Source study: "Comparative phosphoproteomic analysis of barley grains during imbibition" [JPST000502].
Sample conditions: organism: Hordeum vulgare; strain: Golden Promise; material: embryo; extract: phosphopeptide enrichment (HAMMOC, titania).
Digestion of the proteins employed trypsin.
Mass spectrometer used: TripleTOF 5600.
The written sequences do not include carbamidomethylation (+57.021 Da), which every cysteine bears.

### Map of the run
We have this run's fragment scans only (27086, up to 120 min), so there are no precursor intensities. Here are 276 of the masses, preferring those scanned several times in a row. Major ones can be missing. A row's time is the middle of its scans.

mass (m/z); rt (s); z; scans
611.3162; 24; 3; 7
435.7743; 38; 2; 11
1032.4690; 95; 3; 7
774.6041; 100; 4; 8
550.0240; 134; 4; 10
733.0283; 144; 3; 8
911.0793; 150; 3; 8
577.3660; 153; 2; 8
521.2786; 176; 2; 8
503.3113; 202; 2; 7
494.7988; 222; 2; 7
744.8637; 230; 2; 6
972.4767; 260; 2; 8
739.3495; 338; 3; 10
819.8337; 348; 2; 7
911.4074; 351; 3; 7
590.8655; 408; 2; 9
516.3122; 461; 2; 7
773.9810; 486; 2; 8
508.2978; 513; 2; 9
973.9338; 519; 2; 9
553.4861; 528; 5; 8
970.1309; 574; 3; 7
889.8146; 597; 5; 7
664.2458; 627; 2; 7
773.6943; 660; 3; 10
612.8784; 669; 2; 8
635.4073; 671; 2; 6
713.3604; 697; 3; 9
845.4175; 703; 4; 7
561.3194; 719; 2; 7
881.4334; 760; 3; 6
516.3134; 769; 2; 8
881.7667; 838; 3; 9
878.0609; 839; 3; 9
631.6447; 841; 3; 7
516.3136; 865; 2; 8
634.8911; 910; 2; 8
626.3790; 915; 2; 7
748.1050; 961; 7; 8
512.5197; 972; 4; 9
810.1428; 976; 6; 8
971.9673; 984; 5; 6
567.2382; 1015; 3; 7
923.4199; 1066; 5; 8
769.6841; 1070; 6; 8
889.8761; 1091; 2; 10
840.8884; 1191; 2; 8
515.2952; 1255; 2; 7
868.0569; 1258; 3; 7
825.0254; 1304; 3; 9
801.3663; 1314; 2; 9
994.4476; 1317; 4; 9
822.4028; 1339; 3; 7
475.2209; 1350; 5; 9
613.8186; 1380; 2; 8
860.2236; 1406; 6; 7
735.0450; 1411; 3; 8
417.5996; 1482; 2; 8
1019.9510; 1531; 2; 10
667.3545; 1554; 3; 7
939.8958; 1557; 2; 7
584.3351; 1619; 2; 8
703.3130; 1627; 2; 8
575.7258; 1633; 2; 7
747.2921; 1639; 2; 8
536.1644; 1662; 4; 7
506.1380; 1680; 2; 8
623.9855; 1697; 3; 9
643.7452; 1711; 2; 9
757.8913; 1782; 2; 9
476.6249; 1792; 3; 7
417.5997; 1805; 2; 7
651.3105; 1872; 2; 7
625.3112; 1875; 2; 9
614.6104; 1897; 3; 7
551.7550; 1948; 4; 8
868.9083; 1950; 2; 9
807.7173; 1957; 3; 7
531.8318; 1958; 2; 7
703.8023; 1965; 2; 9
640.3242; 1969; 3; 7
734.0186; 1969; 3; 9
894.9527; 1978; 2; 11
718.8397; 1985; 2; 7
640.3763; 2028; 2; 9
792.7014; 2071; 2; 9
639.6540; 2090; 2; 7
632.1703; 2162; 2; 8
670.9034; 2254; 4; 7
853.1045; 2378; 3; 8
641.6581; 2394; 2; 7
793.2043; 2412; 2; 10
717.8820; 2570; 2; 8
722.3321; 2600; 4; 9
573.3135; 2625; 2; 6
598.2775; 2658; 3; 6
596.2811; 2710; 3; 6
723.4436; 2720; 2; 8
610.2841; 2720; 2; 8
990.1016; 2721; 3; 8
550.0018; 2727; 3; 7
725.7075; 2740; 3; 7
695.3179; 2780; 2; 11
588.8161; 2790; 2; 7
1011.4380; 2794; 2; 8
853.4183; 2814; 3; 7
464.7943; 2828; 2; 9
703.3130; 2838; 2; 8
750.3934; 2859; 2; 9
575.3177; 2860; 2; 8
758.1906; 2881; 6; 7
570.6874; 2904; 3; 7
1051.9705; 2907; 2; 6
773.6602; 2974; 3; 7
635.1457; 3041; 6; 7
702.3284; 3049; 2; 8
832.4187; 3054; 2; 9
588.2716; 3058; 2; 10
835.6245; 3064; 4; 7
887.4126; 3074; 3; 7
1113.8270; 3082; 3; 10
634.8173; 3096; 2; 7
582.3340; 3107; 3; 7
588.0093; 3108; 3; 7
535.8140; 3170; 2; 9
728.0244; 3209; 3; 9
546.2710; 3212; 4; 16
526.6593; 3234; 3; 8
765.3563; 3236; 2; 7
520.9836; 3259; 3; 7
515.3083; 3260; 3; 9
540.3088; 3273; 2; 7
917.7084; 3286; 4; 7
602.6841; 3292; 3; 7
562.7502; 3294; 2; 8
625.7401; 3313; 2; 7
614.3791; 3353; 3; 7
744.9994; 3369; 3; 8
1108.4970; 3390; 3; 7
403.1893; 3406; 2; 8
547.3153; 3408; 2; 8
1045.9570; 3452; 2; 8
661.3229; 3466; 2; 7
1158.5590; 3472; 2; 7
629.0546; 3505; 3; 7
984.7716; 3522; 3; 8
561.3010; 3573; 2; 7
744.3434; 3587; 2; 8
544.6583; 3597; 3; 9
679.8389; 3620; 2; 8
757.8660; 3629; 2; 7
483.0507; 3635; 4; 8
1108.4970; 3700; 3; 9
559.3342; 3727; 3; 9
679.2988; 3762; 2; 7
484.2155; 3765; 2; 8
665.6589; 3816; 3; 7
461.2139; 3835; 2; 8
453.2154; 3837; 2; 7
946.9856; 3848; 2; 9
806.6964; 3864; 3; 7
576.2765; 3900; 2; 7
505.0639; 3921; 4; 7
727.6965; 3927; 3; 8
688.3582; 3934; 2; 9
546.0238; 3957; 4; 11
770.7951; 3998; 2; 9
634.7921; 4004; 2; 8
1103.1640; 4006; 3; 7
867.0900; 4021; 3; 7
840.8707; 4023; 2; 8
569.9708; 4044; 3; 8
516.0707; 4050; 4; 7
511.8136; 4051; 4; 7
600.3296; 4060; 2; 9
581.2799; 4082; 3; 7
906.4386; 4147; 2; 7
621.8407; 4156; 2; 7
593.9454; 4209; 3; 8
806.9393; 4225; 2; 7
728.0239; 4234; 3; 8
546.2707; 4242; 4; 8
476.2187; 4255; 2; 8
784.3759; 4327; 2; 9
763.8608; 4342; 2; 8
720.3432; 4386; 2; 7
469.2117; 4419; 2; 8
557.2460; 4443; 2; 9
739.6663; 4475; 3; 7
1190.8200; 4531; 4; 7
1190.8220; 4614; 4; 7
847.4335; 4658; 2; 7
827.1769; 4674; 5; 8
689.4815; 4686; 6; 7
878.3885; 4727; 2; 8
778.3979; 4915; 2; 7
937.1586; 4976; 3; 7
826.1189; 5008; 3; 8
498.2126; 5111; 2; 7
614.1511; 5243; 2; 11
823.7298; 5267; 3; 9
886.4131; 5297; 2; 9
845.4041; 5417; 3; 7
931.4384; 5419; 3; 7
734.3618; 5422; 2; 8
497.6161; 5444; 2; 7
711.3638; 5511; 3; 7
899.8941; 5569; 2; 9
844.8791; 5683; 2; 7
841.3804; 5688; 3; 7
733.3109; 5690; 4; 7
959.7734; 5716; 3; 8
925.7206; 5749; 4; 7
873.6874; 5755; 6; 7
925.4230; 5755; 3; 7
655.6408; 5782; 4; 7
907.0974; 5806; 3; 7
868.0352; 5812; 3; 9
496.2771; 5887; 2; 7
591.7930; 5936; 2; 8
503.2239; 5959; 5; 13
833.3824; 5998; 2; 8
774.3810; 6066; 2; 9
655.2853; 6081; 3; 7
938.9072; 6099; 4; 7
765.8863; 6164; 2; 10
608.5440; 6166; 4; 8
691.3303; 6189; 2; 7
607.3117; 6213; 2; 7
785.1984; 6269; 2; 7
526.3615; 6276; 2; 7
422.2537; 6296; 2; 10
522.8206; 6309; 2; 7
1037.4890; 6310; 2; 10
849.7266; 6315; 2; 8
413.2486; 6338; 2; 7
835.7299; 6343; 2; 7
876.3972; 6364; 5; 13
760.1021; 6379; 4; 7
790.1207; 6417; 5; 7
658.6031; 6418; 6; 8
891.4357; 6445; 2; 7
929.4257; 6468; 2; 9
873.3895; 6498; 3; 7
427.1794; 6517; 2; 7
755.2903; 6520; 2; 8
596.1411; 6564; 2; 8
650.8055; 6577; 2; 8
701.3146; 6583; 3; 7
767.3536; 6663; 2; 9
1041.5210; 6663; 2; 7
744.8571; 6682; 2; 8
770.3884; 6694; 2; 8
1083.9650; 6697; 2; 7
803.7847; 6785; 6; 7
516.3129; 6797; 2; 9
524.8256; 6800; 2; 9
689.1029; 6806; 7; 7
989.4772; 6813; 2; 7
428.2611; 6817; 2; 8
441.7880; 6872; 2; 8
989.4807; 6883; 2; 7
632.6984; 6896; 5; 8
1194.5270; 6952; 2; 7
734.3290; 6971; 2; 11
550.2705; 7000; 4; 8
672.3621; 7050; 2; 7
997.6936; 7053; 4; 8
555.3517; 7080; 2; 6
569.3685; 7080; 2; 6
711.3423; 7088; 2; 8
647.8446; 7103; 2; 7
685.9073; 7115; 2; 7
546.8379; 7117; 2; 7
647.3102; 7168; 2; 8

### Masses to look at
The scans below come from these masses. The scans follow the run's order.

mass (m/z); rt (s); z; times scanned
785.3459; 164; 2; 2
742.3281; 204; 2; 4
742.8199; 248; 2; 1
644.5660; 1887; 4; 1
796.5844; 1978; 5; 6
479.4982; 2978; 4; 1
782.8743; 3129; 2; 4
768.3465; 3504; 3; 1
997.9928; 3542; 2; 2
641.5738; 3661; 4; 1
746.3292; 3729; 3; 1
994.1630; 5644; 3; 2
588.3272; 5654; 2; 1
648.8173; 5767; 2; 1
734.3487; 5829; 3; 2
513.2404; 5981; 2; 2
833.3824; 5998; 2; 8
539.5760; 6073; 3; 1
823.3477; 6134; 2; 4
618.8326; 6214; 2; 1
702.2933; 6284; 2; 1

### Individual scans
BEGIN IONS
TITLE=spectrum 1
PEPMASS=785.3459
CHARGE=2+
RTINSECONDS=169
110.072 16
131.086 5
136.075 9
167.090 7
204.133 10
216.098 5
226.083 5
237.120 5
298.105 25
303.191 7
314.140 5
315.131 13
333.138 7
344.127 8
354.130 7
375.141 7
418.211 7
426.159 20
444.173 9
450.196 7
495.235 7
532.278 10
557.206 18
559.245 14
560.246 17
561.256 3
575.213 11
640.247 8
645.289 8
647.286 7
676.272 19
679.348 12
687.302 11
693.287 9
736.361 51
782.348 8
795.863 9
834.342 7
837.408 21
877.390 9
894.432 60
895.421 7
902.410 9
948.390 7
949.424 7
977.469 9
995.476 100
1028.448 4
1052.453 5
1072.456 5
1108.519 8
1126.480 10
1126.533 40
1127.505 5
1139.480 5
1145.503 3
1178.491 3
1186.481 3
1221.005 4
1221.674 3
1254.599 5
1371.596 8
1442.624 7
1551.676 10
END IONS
Matches:
- EADQMTGTGFNDVGK [very high]
Identified fragments:
204.133	y2
216.098	internal GTG
298.105	b3-H2O
315.131	internal ADQ
426.159	b4-H2O
444.173	b4
532.278	y5
557.206	b5-H2O
575.213	b5
676.272	b6
679.348	y6
736.361	y7
834.342	b8
837.408	y8
877.390	y9-NH3
894.432	y9
977.469	y10-H2O
995.476	y10
1108.519	y11-H2O
1126.533	y11
1254.599	y12

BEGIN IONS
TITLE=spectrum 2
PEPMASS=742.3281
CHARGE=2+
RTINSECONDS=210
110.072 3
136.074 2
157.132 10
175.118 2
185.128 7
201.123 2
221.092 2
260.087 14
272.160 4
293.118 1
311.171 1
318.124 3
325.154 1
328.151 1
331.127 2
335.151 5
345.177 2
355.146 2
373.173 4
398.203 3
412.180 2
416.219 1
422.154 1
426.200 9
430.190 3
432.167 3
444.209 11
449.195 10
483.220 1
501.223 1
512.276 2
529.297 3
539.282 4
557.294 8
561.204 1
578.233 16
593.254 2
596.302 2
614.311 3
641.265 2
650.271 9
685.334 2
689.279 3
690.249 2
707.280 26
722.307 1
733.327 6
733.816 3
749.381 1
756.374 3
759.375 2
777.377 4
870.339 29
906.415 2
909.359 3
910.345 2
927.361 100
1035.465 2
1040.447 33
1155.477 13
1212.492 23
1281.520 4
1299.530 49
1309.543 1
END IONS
Matches:
- ALSGDLGYEENCR [very high]
Identified fragments:
136.074	imm Y
157.132	a2
175.118	y1
185.128	b2
201.123	internal LS
221.092	internal GY
260.087	internal SGD
272.160	b3
311.171	b4-H2O
318.124	y2-NH3
335.151	y2
373.173	internal LSGD
422.154	internal YEE
426.200	b5-H2O
432.167	y3-NH3
444.209	b5
449.195	y3
529.297	a6
539.282	b6-H2O
557.294	b6
561.204	y4-NH3
578.233	y4
596.302	b7-H2O
614.311	b7
641.265	y11-H2O++
650.271	y11++
689.279	y5-H2O
690.249	y5-NH3
707.280	y5
733.327	parent-H2O++
733.816	parent-NH3++
749.381	a8
759.375	b8-H2O
777.377	b8
870.339	y6
906.415	b9
909.359	y7-H2O
910.345	y7-NH3
927.361	y7
1035.465	b10
1040.447	y8
1155.477	y9
1212.492	y10
1281.520	y11-H2O
1299.530	y11
1309.543	b12

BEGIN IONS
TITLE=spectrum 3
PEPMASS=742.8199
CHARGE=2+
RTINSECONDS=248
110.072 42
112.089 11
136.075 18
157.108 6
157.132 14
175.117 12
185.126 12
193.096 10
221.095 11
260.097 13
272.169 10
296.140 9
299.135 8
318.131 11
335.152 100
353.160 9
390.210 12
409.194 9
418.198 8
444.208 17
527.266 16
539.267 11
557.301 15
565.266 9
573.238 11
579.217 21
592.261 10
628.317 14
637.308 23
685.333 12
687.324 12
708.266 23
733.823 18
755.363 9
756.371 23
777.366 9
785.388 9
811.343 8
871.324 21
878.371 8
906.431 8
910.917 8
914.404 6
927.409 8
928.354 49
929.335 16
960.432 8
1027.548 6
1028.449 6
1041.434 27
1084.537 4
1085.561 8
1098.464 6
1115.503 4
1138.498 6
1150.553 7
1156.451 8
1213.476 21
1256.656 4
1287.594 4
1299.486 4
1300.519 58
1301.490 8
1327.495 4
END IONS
Compared with scan 2, this peptide measures about 0.98 Da heavier. The peaks in common include that scan's b2, b5, b6, b8, b9, y1 and y2. Moved by the same mass: that scan's y4 to 579.217, y5 to 708.266, y6 to 871.324, y7 to 928.354, y8 to 1041.434.
Matches:
- ALSGDLGYEEN(+0.98)CR [very high]
Identified fragments:
136.075	imm Y
157.108	y1-H2O
157.132	a2
175.117	y1
185.126	b2
335.152	y2
444.208	b5
557.301	b6
579.217	y4
708.266	y5
733.823	parent-H2O++
777.366	b8
871.324	y6
906.431	b9
928.354	y7
1041.434	y8
1156.451	y9
1213.476	y10
1300.519	y11

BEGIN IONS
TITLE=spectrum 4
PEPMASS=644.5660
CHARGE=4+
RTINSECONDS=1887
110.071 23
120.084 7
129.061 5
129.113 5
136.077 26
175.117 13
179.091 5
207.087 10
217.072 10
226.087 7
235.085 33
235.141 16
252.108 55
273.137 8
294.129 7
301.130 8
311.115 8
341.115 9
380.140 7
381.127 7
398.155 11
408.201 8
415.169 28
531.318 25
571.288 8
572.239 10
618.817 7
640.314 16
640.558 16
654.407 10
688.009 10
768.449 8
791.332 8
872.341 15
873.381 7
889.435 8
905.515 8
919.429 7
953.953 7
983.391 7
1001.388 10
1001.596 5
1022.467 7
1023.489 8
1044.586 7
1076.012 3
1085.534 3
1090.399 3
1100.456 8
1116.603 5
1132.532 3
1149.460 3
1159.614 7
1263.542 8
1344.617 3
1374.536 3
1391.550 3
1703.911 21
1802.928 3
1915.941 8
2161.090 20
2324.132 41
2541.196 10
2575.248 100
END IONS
Matches:
- NHYVEGGDAGNREDYINQLVRR [high]
Identified fragments:
110.071	imm H
129.113	imm R
136.077	imm Y
175.117	y1
235.085	b2-NH3
252.108	b2
301.130	internal HY
415.169	b3
531.318	y8++
640.314	parent-NH3++++
654.407	y5-NH3
688.009	y18+++
768.449	y6-NH3
872.341	b8
983.391	b10-NH3
1044.586	y8-NH3
1159.614	y9-NH3
1703.911	y14
1915.941	y17-NH3
2161.090	y19
2324.132	y20
2575.248	parent

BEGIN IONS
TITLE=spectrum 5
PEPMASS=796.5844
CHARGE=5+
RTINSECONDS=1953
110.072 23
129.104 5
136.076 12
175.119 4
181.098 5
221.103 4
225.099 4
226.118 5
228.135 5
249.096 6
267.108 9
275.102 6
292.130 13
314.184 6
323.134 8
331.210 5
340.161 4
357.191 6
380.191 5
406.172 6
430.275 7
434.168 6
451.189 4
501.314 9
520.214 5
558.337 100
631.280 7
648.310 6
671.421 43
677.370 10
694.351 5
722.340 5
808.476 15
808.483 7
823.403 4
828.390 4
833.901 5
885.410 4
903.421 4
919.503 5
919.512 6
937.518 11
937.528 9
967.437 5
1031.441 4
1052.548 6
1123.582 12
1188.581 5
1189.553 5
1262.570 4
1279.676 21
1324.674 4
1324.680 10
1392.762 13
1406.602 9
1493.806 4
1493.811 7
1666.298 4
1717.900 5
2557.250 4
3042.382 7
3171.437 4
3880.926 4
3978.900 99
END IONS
Matches:
- YQNNKPGTPVRS(+79.97)PANNDAQESHTIGVADEHIGAVVGR [high]
- YQNNKPGT(+79.97)PVRSPANNDAQESHTIGVADEHIGAVVGR [very low]
Too few site-determining ions to place the modification firmly.
Identified fragments (best match):
110.072	imm H
136.076	imm Y
175.119	y1
225.099	internal SH
228.135	internal GVA
249.096	internal EH-H2O
267.108	internal EH
275.102	b2-NH3
292.130	b2
314.184	y3-NH3
331.210	y3
357.191	internal NNK
380.191	internal EHI
406.172	b3
430.275	y4
501.314	y5
520.214	b4
558.337	y6
631.280	b5-NH3
648.310	b5
671.421	y7
808.476	y8
919.512	y9-H2O
937.518	y9
967.437	b17++
1052.548	y10
1123.582	y11
1279.676	y13
1324.674	b12-H3PO4
1392.762	y14
1493.806	y15
1666.298	y32++
1717.900	y17
2557.250	y25
3042.382	b28
3171.437	b29
3978.900	parent

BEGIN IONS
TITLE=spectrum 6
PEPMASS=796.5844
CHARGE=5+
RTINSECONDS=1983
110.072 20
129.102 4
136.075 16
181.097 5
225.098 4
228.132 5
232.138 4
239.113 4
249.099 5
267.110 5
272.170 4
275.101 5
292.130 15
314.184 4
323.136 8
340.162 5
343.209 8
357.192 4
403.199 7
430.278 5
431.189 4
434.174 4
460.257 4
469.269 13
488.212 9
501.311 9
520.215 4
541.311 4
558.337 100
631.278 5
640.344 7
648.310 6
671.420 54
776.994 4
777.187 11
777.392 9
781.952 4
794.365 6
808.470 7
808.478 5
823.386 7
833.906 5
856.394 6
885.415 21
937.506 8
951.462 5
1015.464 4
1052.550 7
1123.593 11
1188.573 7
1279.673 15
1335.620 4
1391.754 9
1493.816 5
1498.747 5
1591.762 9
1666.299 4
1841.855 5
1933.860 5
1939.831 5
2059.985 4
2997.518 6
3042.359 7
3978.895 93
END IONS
The same precursor as scan 5. A modification may sit on another residue here, which would move the fragments between the two sites. Shared peaks include that scan's y6, y7, y8, y10, y11, y13, y15 and y32++.
Matches:
- YQNNKPGT(+79.97)PVRSPANNDAQESHTIGVADEHIGAVVGR [high]
- YQNNKPGTPVRS(+79.97)PANNDAQESHTIGVADEHIGAVVGR [very low]
Too few site-determining ions to place the modification firmly.
Identified fragments (best match):
110.072	imm H
136.075	imm Y
225.098	internal SH
232.138	y2
239.113	internal HT
249.099	internal EH-H2O
267.110	internal EH
275.101	b2-NH3
292.130	b2
314.184	y3-NH3
343.209	internal VRS
430.278	y4
460.257	y9-H2O++
469.269	y9++
501.311	y5
520.215	b4
541.311	y6-NH3
558.337	y6
631.278	b5-NH3
640.344	y13++
648.310	b5
671.420	y7
776.994	parent-H3PO4^5
808.478	y8
885.415	b8-H3PO4
1052.550	y10
1123.593	y11
1279.673	y13
1335.620	b11
1493.816	y15
1498.747	y29++
1666.299	y32++
1933.860	b17
3042.359	b28
3978.895	parent

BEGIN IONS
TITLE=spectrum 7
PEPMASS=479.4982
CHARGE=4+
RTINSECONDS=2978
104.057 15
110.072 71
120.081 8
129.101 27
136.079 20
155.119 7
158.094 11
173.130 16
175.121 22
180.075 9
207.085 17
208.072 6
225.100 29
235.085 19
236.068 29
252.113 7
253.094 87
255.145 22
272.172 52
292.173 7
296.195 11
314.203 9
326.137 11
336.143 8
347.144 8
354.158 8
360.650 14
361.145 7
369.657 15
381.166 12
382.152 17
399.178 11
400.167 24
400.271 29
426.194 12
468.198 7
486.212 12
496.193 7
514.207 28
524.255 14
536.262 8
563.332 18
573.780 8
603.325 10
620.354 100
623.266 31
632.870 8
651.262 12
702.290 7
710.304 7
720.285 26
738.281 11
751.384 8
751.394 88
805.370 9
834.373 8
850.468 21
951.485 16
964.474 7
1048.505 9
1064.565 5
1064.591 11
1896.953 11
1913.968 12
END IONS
Matches:
- DHFNHSILTVMGYKPR [very high]
Identified fragments:
110.072	imm H
120.081	imm F
158.094	y1-NH3
175.121	y1
225.100	a2
235.085	b2-H2O
253.094	b2
255.145	y2-NH3
272.172	y2
326.137	b5++
360.650	b6-H2O++
361.145	b6-NH3++
369.657	b6++
382.152	b3-H2O
399.178	internal HFN
400.167	b3
400.271	y3
426.194	b7++
486.212	a4
496.193	b4-H2O
514.207	b4
524.255	b9-H2O++
563.332	y4
573.780	b10-H2O++
603.325	y5-NH3
620.354	y5
632.870	y11++
651.262	b5
710.304	a6
720.285	b6-H2O
738.281	b6
751.394	y6
850.468	y7
964.474	b8
1048.505	b9-NH3
1064.591	y9

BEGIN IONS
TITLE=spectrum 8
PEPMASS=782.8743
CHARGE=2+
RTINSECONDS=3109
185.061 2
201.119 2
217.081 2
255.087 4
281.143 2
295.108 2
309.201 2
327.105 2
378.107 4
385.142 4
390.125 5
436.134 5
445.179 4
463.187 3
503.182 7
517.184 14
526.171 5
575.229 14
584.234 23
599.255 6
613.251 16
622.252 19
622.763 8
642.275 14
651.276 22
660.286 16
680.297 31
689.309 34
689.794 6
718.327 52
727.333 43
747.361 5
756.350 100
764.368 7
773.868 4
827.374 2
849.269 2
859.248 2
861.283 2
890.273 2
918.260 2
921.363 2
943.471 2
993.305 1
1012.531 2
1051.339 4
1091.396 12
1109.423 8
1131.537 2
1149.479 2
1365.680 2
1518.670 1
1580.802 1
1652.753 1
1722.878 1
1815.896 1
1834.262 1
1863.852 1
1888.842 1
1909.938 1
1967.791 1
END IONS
Matches: unassigned

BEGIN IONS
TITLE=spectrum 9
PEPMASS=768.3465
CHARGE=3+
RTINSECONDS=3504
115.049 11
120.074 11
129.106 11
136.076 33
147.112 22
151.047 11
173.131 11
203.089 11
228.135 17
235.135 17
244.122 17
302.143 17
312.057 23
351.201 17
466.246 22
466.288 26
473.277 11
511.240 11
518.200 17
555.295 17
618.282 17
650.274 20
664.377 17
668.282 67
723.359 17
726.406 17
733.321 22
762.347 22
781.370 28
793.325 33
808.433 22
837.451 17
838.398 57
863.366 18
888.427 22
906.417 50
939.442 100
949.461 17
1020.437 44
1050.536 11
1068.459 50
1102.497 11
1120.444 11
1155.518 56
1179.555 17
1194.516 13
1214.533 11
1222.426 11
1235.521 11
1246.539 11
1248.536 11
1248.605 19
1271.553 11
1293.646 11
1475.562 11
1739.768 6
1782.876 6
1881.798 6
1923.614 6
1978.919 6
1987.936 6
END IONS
Matches:
- GSS(+79.97)PDRIINQSETGLDSDGFK [moderate]
- GS(+79.97)SPDRIINQSETGLDSDGFK [very low]
Too few site-determining ions to place the modification firmly.
Identified fragments (best match):
147.112	y1
228.135	internal IN
312.057	b3
351.201	y3
618.282	b11++
650.274	y6-H2O
668.282	y6
733.321	b13++
762.347	parent-H2O+++
781.370	y7
793.325	b7
808.433	b8-H3PO4
838.398	y8
906.417	b8
939.442	y9
1020.437	b9
1050.536	b10-H3PO4
1155.518	y11
1235.521	b11

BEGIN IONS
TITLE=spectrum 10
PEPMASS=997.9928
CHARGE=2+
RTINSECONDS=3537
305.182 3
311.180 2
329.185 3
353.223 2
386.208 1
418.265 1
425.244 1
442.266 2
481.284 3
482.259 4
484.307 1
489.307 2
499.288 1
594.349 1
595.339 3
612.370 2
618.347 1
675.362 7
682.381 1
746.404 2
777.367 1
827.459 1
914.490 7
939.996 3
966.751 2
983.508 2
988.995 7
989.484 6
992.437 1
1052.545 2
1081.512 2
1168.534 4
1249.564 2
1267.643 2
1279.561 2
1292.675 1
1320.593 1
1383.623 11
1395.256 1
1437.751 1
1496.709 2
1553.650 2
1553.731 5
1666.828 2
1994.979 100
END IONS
Matches:
- QSLIGISQSS(+79.97)PAAGEALSAK [high]
- QSLIGISQS(+79.97)SPAAGEALSAK [very low]
Too few site-determining ions to place the modification firmly.
Identified fragments (best match):
305.182	y3
329.185	b3
418.265	y4
425.244	b4-NH3
442.266	b4
481.284	b5-H2O
482.259	b5-NH3
489.307	y5
499.288	b5
594.349	b6-H2O
595.339	b6-NH3
612.370	b6
618.347	y6
675.362	y7
682.381	b7-NH3
746.404	y8
777.367	y16++
827.459	b8
914.490	b9
983.508	b10-H3PO4
988.995	parent-H2O++
989.484	parent-NH3++
1081.512	b10
1168.534	y12
1249.564	b12
1279.561	y13-NH3
1320.593	b13
1383.623	y14
1496.709	y15
1553.731	y16
1666.828	y17
1994.979	parent

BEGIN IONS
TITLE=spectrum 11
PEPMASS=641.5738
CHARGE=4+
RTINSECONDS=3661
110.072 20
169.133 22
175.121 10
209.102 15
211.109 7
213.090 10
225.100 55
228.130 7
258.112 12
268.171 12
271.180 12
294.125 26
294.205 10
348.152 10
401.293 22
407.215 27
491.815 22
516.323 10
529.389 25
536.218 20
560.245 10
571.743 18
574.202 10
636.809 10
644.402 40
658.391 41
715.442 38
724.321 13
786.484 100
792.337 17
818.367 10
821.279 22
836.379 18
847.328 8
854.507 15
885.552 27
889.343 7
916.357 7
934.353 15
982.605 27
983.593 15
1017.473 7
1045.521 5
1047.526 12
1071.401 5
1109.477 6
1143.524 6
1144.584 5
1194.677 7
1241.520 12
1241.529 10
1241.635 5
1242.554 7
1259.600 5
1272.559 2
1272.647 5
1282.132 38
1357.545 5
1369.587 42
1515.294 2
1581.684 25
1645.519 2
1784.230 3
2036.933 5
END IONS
Matches:
- SHS(+79.97)ISNDLHAVQPDPVAADILRK [high]
- SHSIS(+79.97)NDLHAVQPDPVAADILRK [very low]
Too few site-determining ions to place the modification firmly.
Identified fragments (best match):
110.072	imm H
209.102	internal HA
225.100	b2
294.125	b3-H3PO4
491.815	y9++
529.389	y4
536.218	b9++
560.245	b15+++
571.743	b10++
574.202	b5-H2O
644.402	y5
715.442	y6
786.484	y7
821.279	b7
836.379	b8-H3PO4
885.552	y8
916.357	b8-H2O
934.353	b8
982.605	y9
1194.677	y11
1241.529	b11
1282.132	parent++
1369.587	b12
1581.684	b14

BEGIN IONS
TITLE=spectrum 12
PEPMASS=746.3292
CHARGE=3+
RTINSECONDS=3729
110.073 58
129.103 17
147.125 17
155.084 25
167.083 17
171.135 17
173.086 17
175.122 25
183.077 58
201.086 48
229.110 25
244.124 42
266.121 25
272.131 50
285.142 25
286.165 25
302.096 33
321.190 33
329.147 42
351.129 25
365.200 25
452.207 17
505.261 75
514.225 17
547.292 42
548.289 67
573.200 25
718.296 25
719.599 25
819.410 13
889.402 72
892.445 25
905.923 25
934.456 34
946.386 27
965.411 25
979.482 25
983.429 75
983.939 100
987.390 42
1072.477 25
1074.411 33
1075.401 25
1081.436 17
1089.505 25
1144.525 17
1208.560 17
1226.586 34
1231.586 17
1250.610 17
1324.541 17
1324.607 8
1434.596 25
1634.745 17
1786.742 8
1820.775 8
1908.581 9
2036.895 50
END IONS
Matches:
- (+42.01)-SAAGEDIVQHLSSNS(+79.97)NPSSSK [moderate]
- (+42.01)-SAAGEDIVQHLSS(+79.97)NSNPSSSK [very low]
Too few site-determining ions to place the modification firmly.
Identified fragments (best match):
110.073	imm H
129.103	y1-H2O
183.077	b2-H2O
201.086	b2
244.124	a3
329.147	b4
505.261	y5
718.296	y13-NH3++
889.402	y9-H3PO4
905.923	y17-H3PO4++
934.456	y18-H3PO4++
983.429	y18++
987.390	y9
1074.411	y10
1089.505	y11-H3PO4
1226.586	y12-H3PO4
1250.610	b12
1324.541	y12
1434.596	y13-H2O
1634.745	b16-H3PO4
2036.895	y19

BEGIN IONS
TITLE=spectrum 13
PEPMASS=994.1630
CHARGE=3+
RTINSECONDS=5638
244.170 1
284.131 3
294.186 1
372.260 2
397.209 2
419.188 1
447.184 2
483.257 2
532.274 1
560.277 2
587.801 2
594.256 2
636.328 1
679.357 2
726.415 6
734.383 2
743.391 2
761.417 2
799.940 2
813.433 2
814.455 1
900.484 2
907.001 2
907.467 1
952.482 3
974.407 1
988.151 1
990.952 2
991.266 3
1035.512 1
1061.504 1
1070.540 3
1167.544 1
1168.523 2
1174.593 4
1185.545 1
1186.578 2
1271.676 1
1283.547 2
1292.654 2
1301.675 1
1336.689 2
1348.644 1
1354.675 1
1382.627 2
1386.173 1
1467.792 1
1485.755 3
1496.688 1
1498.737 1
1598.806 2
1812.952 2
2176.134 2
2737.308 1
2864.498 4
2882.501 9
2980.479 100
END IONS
Matches:
- LPADYFPDRVPITIVDTS(+79.97)SSPEQKPK [low]
- LPADYFPDRVPITIVDT(+79.97)SSSPEQKPK [very low]
- LPADYFPDRVPITIVDTSSS(+79.97)PEQKPK [very low]
Too few site-determining ions to place the modification firmly.
Identified fragments (best match):
244.170	y2
372.260	y3
397.209	b4
483.257	internal PEQK
532.274	a5
560.277	b5
587.801	b10++
594.256	internal PADYF
636.328	b11++
726.415	y6
734.383	b13-H2O++
743.391	b13++
799.940	b14++
813.433	y7
900.484	y8
988.151	parent-H2O+++
1035.512	b19-H3PO4++
1070.540	y10-H3PO4
1167.544	b21-H2O++
1168.523	y10
1174.593	b10
1283.547	y11
1292.654	y22++
1336.689	y24-H3PO4++
1382.627	y12
1467.792	b13-H2O
1485.755	b13
1812.952	b16
2176.134	y20-H3PO4
2737.308	b24
2980.479	parent

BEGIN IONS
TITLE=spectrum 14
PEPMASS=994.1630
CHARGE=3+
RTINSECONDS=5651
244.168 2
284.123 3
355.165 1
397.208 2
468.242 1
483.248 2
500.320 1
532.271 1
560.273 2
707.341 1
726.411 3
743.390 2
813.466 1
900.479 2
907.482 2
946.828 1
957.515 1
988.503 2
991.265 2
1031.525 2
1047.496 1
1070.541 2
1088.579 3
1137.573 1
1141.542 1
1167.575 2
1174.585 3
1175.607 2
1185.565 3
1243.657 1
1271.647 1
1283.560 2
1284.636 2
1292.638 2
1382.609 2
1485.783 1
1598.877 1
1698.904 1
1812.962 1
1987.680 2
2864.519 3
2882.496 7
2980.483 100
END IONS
Matches:
- LPADYFPDRVPITIVDTS(+79.97)SSPEQKPK [moderate]
- LPADYFPDRVPITIVDT(+79.97)SSSPEQKPK [very low]
- LPADYFPDRVPITIVDTSSS(+79.97)PEQKPK [very low]
Too few site-determining ions to place the modification firmly.
Identified fragments (best match):
244.168	y2
284.123	internal PAD
397.208	b4
500.320	y4
560.273	b5
707.341	b6
726.411	y6
743.390	b13++
900.479	y8
957.515	b17++
988.503	parent-NH3+++
1031.525	y18++
1070.541	y10-H3PO4
1088.579	y20-H3PO4++
1137.573	y20++
1167.575	b21-H2O++
1174.585	b10
1185.565	y11-H3PO4
1243.657	y22-H3PO4++
1271.647	b11
1283.560	y11
1284.636	y12-H3PO4
1292.638	y22++
1382.609	y12
1485.783	b13
1598.877	b14
1812.962	b16
2980.483	parent

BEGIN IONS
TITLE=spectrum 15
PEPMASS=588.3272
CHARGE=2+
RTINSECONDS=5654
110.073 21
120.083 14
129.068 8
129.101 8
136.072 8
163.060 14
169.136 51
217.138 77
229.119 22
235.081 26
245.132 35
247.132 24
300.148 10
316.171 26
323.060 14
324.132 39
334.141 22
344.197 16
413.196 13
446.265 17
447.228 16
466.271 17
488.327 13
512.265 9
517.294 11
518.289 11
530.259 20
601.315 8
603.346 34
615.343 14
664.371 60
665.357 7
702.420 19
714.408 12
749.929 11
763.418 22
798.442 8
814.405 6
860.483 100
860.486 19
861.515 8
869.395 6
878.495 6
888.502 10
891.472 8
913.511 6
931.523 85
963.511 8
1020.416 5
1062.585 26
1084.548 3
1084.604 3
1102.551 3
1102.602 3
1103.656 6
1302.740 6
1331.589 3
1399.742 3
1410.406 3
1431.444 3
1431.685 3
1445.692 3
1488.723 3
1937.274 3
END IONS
Matches:
- IMAPVFADLAK [very high]
Identified fragments:
120.083	imm F
217.138	a2
245.132	b2
316.171	b3
334.141	internal FAD
344.197	internal PVF
446.265	y4
447.228	internal FADL
466.271	y9++
517.294	y5
664.371	y6
860.486	y8
913.511	y9-H2O
931.523	y9
1062.585	y10

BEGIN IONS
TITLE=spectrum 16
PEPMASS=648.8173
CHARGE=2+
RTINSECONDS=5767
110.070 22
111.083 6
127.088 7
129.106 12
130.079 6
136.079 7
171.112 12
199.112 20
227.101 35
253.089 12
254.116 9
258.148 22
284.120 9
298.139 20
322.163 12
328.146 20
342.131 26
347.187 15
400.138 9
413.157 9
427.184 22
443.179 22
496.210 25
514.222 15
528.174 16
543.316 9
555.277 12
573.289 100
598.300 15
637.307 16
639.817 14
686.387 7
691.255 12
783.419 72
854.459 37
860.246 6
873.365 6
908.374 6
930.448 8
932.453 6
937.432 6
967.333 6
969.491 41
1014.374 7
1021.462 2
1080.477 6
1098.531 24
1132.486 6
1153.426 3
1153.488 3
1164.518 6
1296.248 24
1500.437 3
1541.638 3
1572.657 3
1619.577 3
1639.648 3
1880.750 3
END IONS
Matches:
- TPEDAPLPEAEK [very high]
Identified fragments:
171.112	a2
227.101	internal PE
258.148	y2-H2O
298.139	internal PEA
328.146	b3
342.131	internal PED
347.187	y3
427.184	internal PEAE
443.179	b4
496.210	b5-H2O
514.222	b5
555.277	y5-H2O
573.289	y5
598.300	y11++
639.817	parent-H2O++
783.419	y7
854.459	y8
932.453	b9-H2O
969.491	y9
1098.531	y10

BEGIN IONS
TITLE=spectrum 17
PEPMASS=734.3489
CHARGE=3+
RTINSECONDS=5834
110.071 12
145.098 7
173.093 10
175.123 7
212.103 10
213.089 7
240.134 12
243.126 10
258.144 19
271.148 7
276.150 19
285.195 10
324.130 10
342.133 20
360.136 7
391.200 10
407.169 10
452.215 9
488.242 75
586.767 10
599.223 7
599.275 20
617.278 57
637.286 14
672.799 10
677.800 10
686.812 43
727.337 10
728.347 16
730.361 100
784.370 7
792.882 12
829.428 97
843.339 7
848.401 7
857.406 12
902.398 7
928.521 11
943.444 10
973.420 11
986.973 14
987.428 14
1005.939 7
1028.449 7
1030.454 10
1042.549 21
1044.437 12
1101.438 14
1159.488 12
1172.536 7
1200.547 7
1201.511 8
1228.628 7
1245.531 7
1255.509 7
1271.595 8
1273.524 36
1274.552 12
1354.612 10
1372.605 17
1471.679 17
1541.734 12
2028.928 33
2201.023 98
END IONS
Matches:
- ATGSGNERAEGEGGVVIEPDEK [high]
Identified fragments:
145.098	a2
173.093	b2
212.103	b3-H2O
213.089	internal PD
258.144	y2-H2O
276.150	y2
488.242	y4
599.275	y5-H2O
617.278	y5
637.286	b14++
677.800	b15-H2O++
686.812	b15++
727.337	b16-H2O++
728.347	parent-H2O+++
730.361	y6
784.370	b17-NH3++
792.882	b17++
829.428	y7
848.401	b18-H2O++
857.406	b18++
973.420	b10
1030.454	b11
1042.549	y10
1159.488	b12
1228.628	y12
1255.509	b14-H2O
1273.524	b14
1354.612	b15-H2O
1372.605	b15
1471.679	b16
2028.928	y20
2201.023	parent

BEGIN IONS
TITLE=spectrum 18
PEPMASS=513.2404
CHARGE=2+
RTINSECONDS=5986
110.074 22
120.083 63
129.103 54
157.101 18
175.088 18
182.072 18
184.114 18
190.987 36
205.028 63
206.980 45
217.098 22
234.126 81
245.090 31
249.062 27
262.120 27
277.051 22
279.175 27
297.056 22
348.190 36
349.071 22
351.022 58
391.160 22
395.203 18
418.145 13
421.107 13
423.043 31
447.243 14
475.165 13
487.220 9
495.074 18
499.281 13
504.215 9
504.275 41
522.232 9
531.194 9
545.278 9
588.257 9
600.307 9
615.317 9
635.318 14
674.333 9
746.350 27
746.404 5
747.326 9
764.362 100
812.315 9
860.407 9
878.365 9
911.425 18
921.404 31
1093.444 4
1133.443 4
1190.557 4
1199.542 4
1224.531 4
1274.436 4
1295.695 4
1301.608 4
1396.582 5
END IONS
Matches:
- NFEMGVSNK [very high]
Identified fragments:
120.083	imm F
129.103	y1-H2O
234.126	a2
245.090	b2-NH3
262.120	b2
348.190	y3
391.160	b3
504.275	y5
635.318	y6
746.350	y7-H2O
747.326	b7-H2O
764.362	y7
911.425	y8

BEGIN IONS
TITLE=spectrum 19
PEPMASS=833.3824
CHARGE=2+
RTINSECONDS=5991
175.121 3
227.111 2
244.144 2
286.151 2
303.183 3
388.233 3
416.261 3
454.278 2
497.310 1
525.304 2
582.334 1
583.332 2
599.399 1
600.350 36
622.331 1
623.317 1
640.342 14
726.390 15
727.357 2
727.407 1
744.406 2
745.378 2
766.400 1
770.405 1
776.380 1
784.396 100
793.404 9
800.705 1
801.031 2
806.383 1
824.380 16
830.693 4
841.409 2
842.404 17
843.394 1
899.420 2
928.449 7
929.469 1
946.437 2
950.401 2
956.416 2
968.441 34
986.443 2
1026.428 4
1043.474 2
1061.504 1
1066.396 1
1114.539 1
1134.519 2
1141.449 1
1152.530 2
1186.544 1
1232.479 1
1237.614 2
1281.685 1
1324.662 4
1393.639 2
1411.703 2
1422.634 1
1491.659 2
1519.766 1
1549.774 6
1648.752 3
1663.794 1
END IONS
Matches:
- RSPLADSDGS(+79.97)PSLQR [very high]
Identified fragments:
175.121	y1
227.111	b2-NH3
244.144	b2
286.151	y2-NH3
303.183	y2
416.261	y3
454.278	b4
525.304	b5
582.334	y5-H2O
600.350	y5
622.331	b6-H2O
623.317	b6-NH3
640.342	b6
726.390	y7-H3PO4
784.396	parent-H3PO4++
824.380	y7
841.409	y8-H3PO4
842.404	b8
899.420	b9
928.449	y9-H3PO4
968.441	b10-H3PO4
1026.428	y9
1043.474	y10-H3PO4
1141.449	y10
1152.530	b12-H3PO4
1232.479	b12-H2O
1324.662	y13-H3PO4
1411.703	y14-H3PO4
1422.634	y13
1491.659	b14

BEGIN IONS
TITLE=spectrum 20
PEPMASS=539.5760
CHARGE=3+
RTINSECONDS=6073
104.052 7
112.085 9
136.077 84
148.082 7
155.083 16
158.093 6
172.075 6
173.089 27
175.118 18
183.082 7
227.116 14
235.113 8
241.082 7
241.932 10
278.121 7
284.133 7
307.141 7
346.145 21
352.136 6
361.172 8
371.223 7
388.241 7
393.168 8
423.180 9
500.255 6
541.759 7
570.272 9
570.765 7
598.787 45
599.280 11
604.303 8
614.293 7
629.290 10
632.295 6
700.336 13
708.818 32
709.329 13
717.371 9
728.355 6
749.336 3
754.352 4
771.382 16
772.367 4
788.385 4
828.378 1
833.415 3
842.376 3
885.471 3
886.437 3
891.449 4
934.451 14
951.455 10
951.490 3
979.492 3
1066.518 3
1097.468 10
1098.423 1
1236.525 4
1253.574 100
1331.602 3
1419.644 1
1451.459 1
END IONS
Matches:
- EAYGGGMYAAEEGRR [very high]
Identified fragments:
104.052	imm M
136.077	imm Y
158.093	y1-NH3
173.089	a2
175.118	y1
346.145	b3-H2O
352.136	internal GMY
388.241	y3
500.255	y4-NH3
541.759	y9++
570.272	y10++
598.787	y11++
629.290	y5-NH3
700.336	y6-NH3
708.818	y13++
717.371	y6
771.382	y7-NH3
934.451	y8-NH3
951.455	y8
1236.525	y12-NH3
1253.574	y12

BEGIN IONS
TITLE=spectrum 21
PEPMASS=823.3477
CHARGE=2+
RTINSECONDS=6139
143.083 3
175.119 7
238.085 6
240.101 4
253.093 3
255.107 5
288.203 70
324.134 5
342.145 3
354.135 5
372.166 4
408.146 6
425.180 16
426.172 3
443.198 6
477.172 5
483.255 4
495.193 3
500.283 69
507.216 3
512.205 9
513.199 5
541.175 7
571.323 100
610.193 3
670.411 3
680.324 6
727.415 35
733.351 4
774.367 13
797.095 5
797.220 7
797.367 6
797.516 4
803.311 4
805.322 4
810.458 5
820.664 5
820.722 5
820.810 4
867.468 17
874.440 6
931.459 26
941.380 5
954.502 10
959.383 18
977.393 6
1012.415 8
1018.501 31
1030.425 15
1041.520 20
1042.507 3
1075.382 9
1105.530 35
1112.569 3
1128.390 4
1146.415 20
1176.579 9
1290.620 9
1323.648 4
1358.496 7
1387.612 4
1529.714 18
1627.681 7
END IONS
Matches:
- TSS(+79.97)NASSGM(+15.99)GVAPDIR [low]
- TS(+79.97)SNASSGM(+15.99)GVAPDIR [very low]
- T(+79.97)SSNASSGM(+15.99)GVAPDIR [very low]
Too few site-determining ions to place the modification firmly.
Identified fragments (best match):
175.119	y1
288.203	y2
483.255	y4-NH3
500.283	y4
541.175	b5
571.323	y5
610.193	b6-H2O
680.324	y14-H3PO4++
727.415	y7
774.367	parent-H3PO4++
867.468	y9-CH4SO
874.440	y8
931.459	y9
954.502	y10-CH4SO
977.393	b11-H3PO4
1018.501	y10
1075.382	b11
1105.530	y11
1112.569	y12-CH4SO
1128.390	b12-H2O
1146.415	b12
1176.579	y12
1290.620	y13
1358.496	b14

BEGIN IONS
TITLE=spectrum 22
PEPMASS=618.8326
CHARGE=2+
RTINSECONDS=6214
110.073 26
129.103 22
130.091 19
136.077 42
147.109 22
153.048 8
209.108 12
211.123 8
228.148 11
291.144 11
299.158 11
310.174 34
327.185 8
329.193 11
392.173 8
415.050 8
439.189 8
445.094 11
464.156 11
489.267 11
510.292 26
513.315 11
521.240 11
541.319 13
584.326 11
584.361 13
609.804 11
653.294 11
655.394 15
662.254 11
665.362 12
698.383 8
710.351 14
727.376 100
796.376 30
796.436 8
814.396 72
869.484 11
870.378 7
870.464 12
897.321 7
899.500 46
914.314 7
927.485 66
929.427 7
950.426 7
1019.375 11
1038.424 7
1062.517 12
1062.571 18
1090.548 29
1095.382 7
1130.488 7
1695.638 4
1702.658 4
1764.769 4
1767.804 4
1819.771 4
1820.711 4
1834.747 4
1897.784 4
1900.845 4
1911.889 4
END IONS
Matches:
- RAEIAADSLYK [very high]
Identified fragments:
129.103	y1-H2O
136.077	imm Y
211.123	b2-NH3
228.148	b2
310.174	y2
329.193	a3
510.292	y4
513.315	a5
541.319	b5
710.351	b7-NH3
727.376	b7
814.396	b8
927.485	b9
1090.548	b10

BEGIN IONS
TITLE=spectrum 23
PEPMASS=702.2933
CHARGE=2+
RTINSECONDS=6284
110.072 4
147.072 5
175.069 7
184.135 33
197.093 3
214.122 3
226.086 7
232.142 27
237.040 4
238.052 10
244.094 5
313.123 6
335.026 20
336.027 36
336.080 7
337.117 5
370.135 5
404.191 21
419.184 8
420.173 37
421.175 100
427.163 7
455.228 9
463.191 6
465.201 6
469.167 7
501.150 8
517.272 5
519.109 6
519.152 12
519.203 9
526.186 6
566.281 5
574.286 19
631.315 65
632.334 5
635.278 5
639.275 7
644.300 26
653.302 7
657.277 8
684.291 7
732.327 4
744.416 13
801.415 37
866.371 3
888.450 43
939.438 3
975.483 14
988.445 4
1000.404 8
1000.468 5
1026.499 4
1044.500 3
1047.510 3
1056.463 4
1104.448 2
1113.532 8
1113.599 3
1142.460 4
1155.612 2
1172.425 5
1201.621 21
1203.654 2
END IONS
Matches:
- SSSS(+79.97)SSGLGGIGDGR [low]
- SSS(+79.97)SSSGLGGIGDGR [low]
Too few site-determining ions to place the modification firmly.
Identified fragments (best match):
175.069	b2
232.142	y2
244.094	b3-H2O
404.191	y4
517.272	y5
566.281	y13-H3PO4++
574.286	y6
631.315	y7
653.302	parent-H3PO4++
732.327	b9-H3PO4
801.415	y9
888.450	y10
975.483	y11
1000.404	b11
1044.500	y12-H3PO4
1172.425	b13

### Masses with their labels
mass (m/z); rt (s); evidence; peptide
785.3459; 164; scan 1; EADQMTGTGFNDVGK
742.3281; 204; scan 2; ALSGDLGYEENCR
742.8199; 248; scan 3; ALSGDLGYEEN(+0.98)CR
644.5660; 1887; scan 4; NHYVEGGDAGNREDYINQLVRR
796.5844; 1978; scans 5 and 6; YQNNKPGTPVRS(+79.97)PANNDAQESHTIGVADEHIGAVVGR (site uncertain)
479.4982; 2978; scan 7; DHFNHSILTVMGYKPR
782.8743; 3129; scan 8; unlabelled
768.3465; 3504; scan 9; GSS(+79.97)PDRIINQSETGLDSDGFK (site uncertain)
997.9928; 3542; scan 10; QSLIGISQSS(+79.97)PAAGEALSAK (site uncertain)
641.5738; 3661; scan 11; SHS(+79.97)ISNDLHAVQPDPVAADILRK (site uncertain)
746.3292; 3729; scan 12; (+42.01)-SAAGEDIVQHLSSNS(+79.97)NPSSSK (site uncertain)
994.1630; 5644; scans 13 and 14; LPADYFPDRVPITIVDTS(+79.97)SSPEQKPK (site uncertain)
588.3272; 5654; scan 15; IMAPVFADLAK
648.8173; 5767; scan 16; TPEDAPLPEAEK
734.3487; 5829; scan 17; ATGSGNERAEGEGGVVIEPDEK
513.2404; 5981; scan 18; NFEMGVSNK
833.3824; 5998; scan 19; RSPLADSDGS(+79.97)PSLQR
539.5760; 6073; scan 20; EAYGGGMYAAEEGRR
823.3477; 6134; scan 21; TSS(+79.97)NASSGM(+15.99)GVAPDIR (site uncertain)
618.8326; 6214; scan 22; RAEIAADSLYK
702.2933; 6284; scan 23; SSSS(+79.97)SSGLGGIGDGR (site uncertain)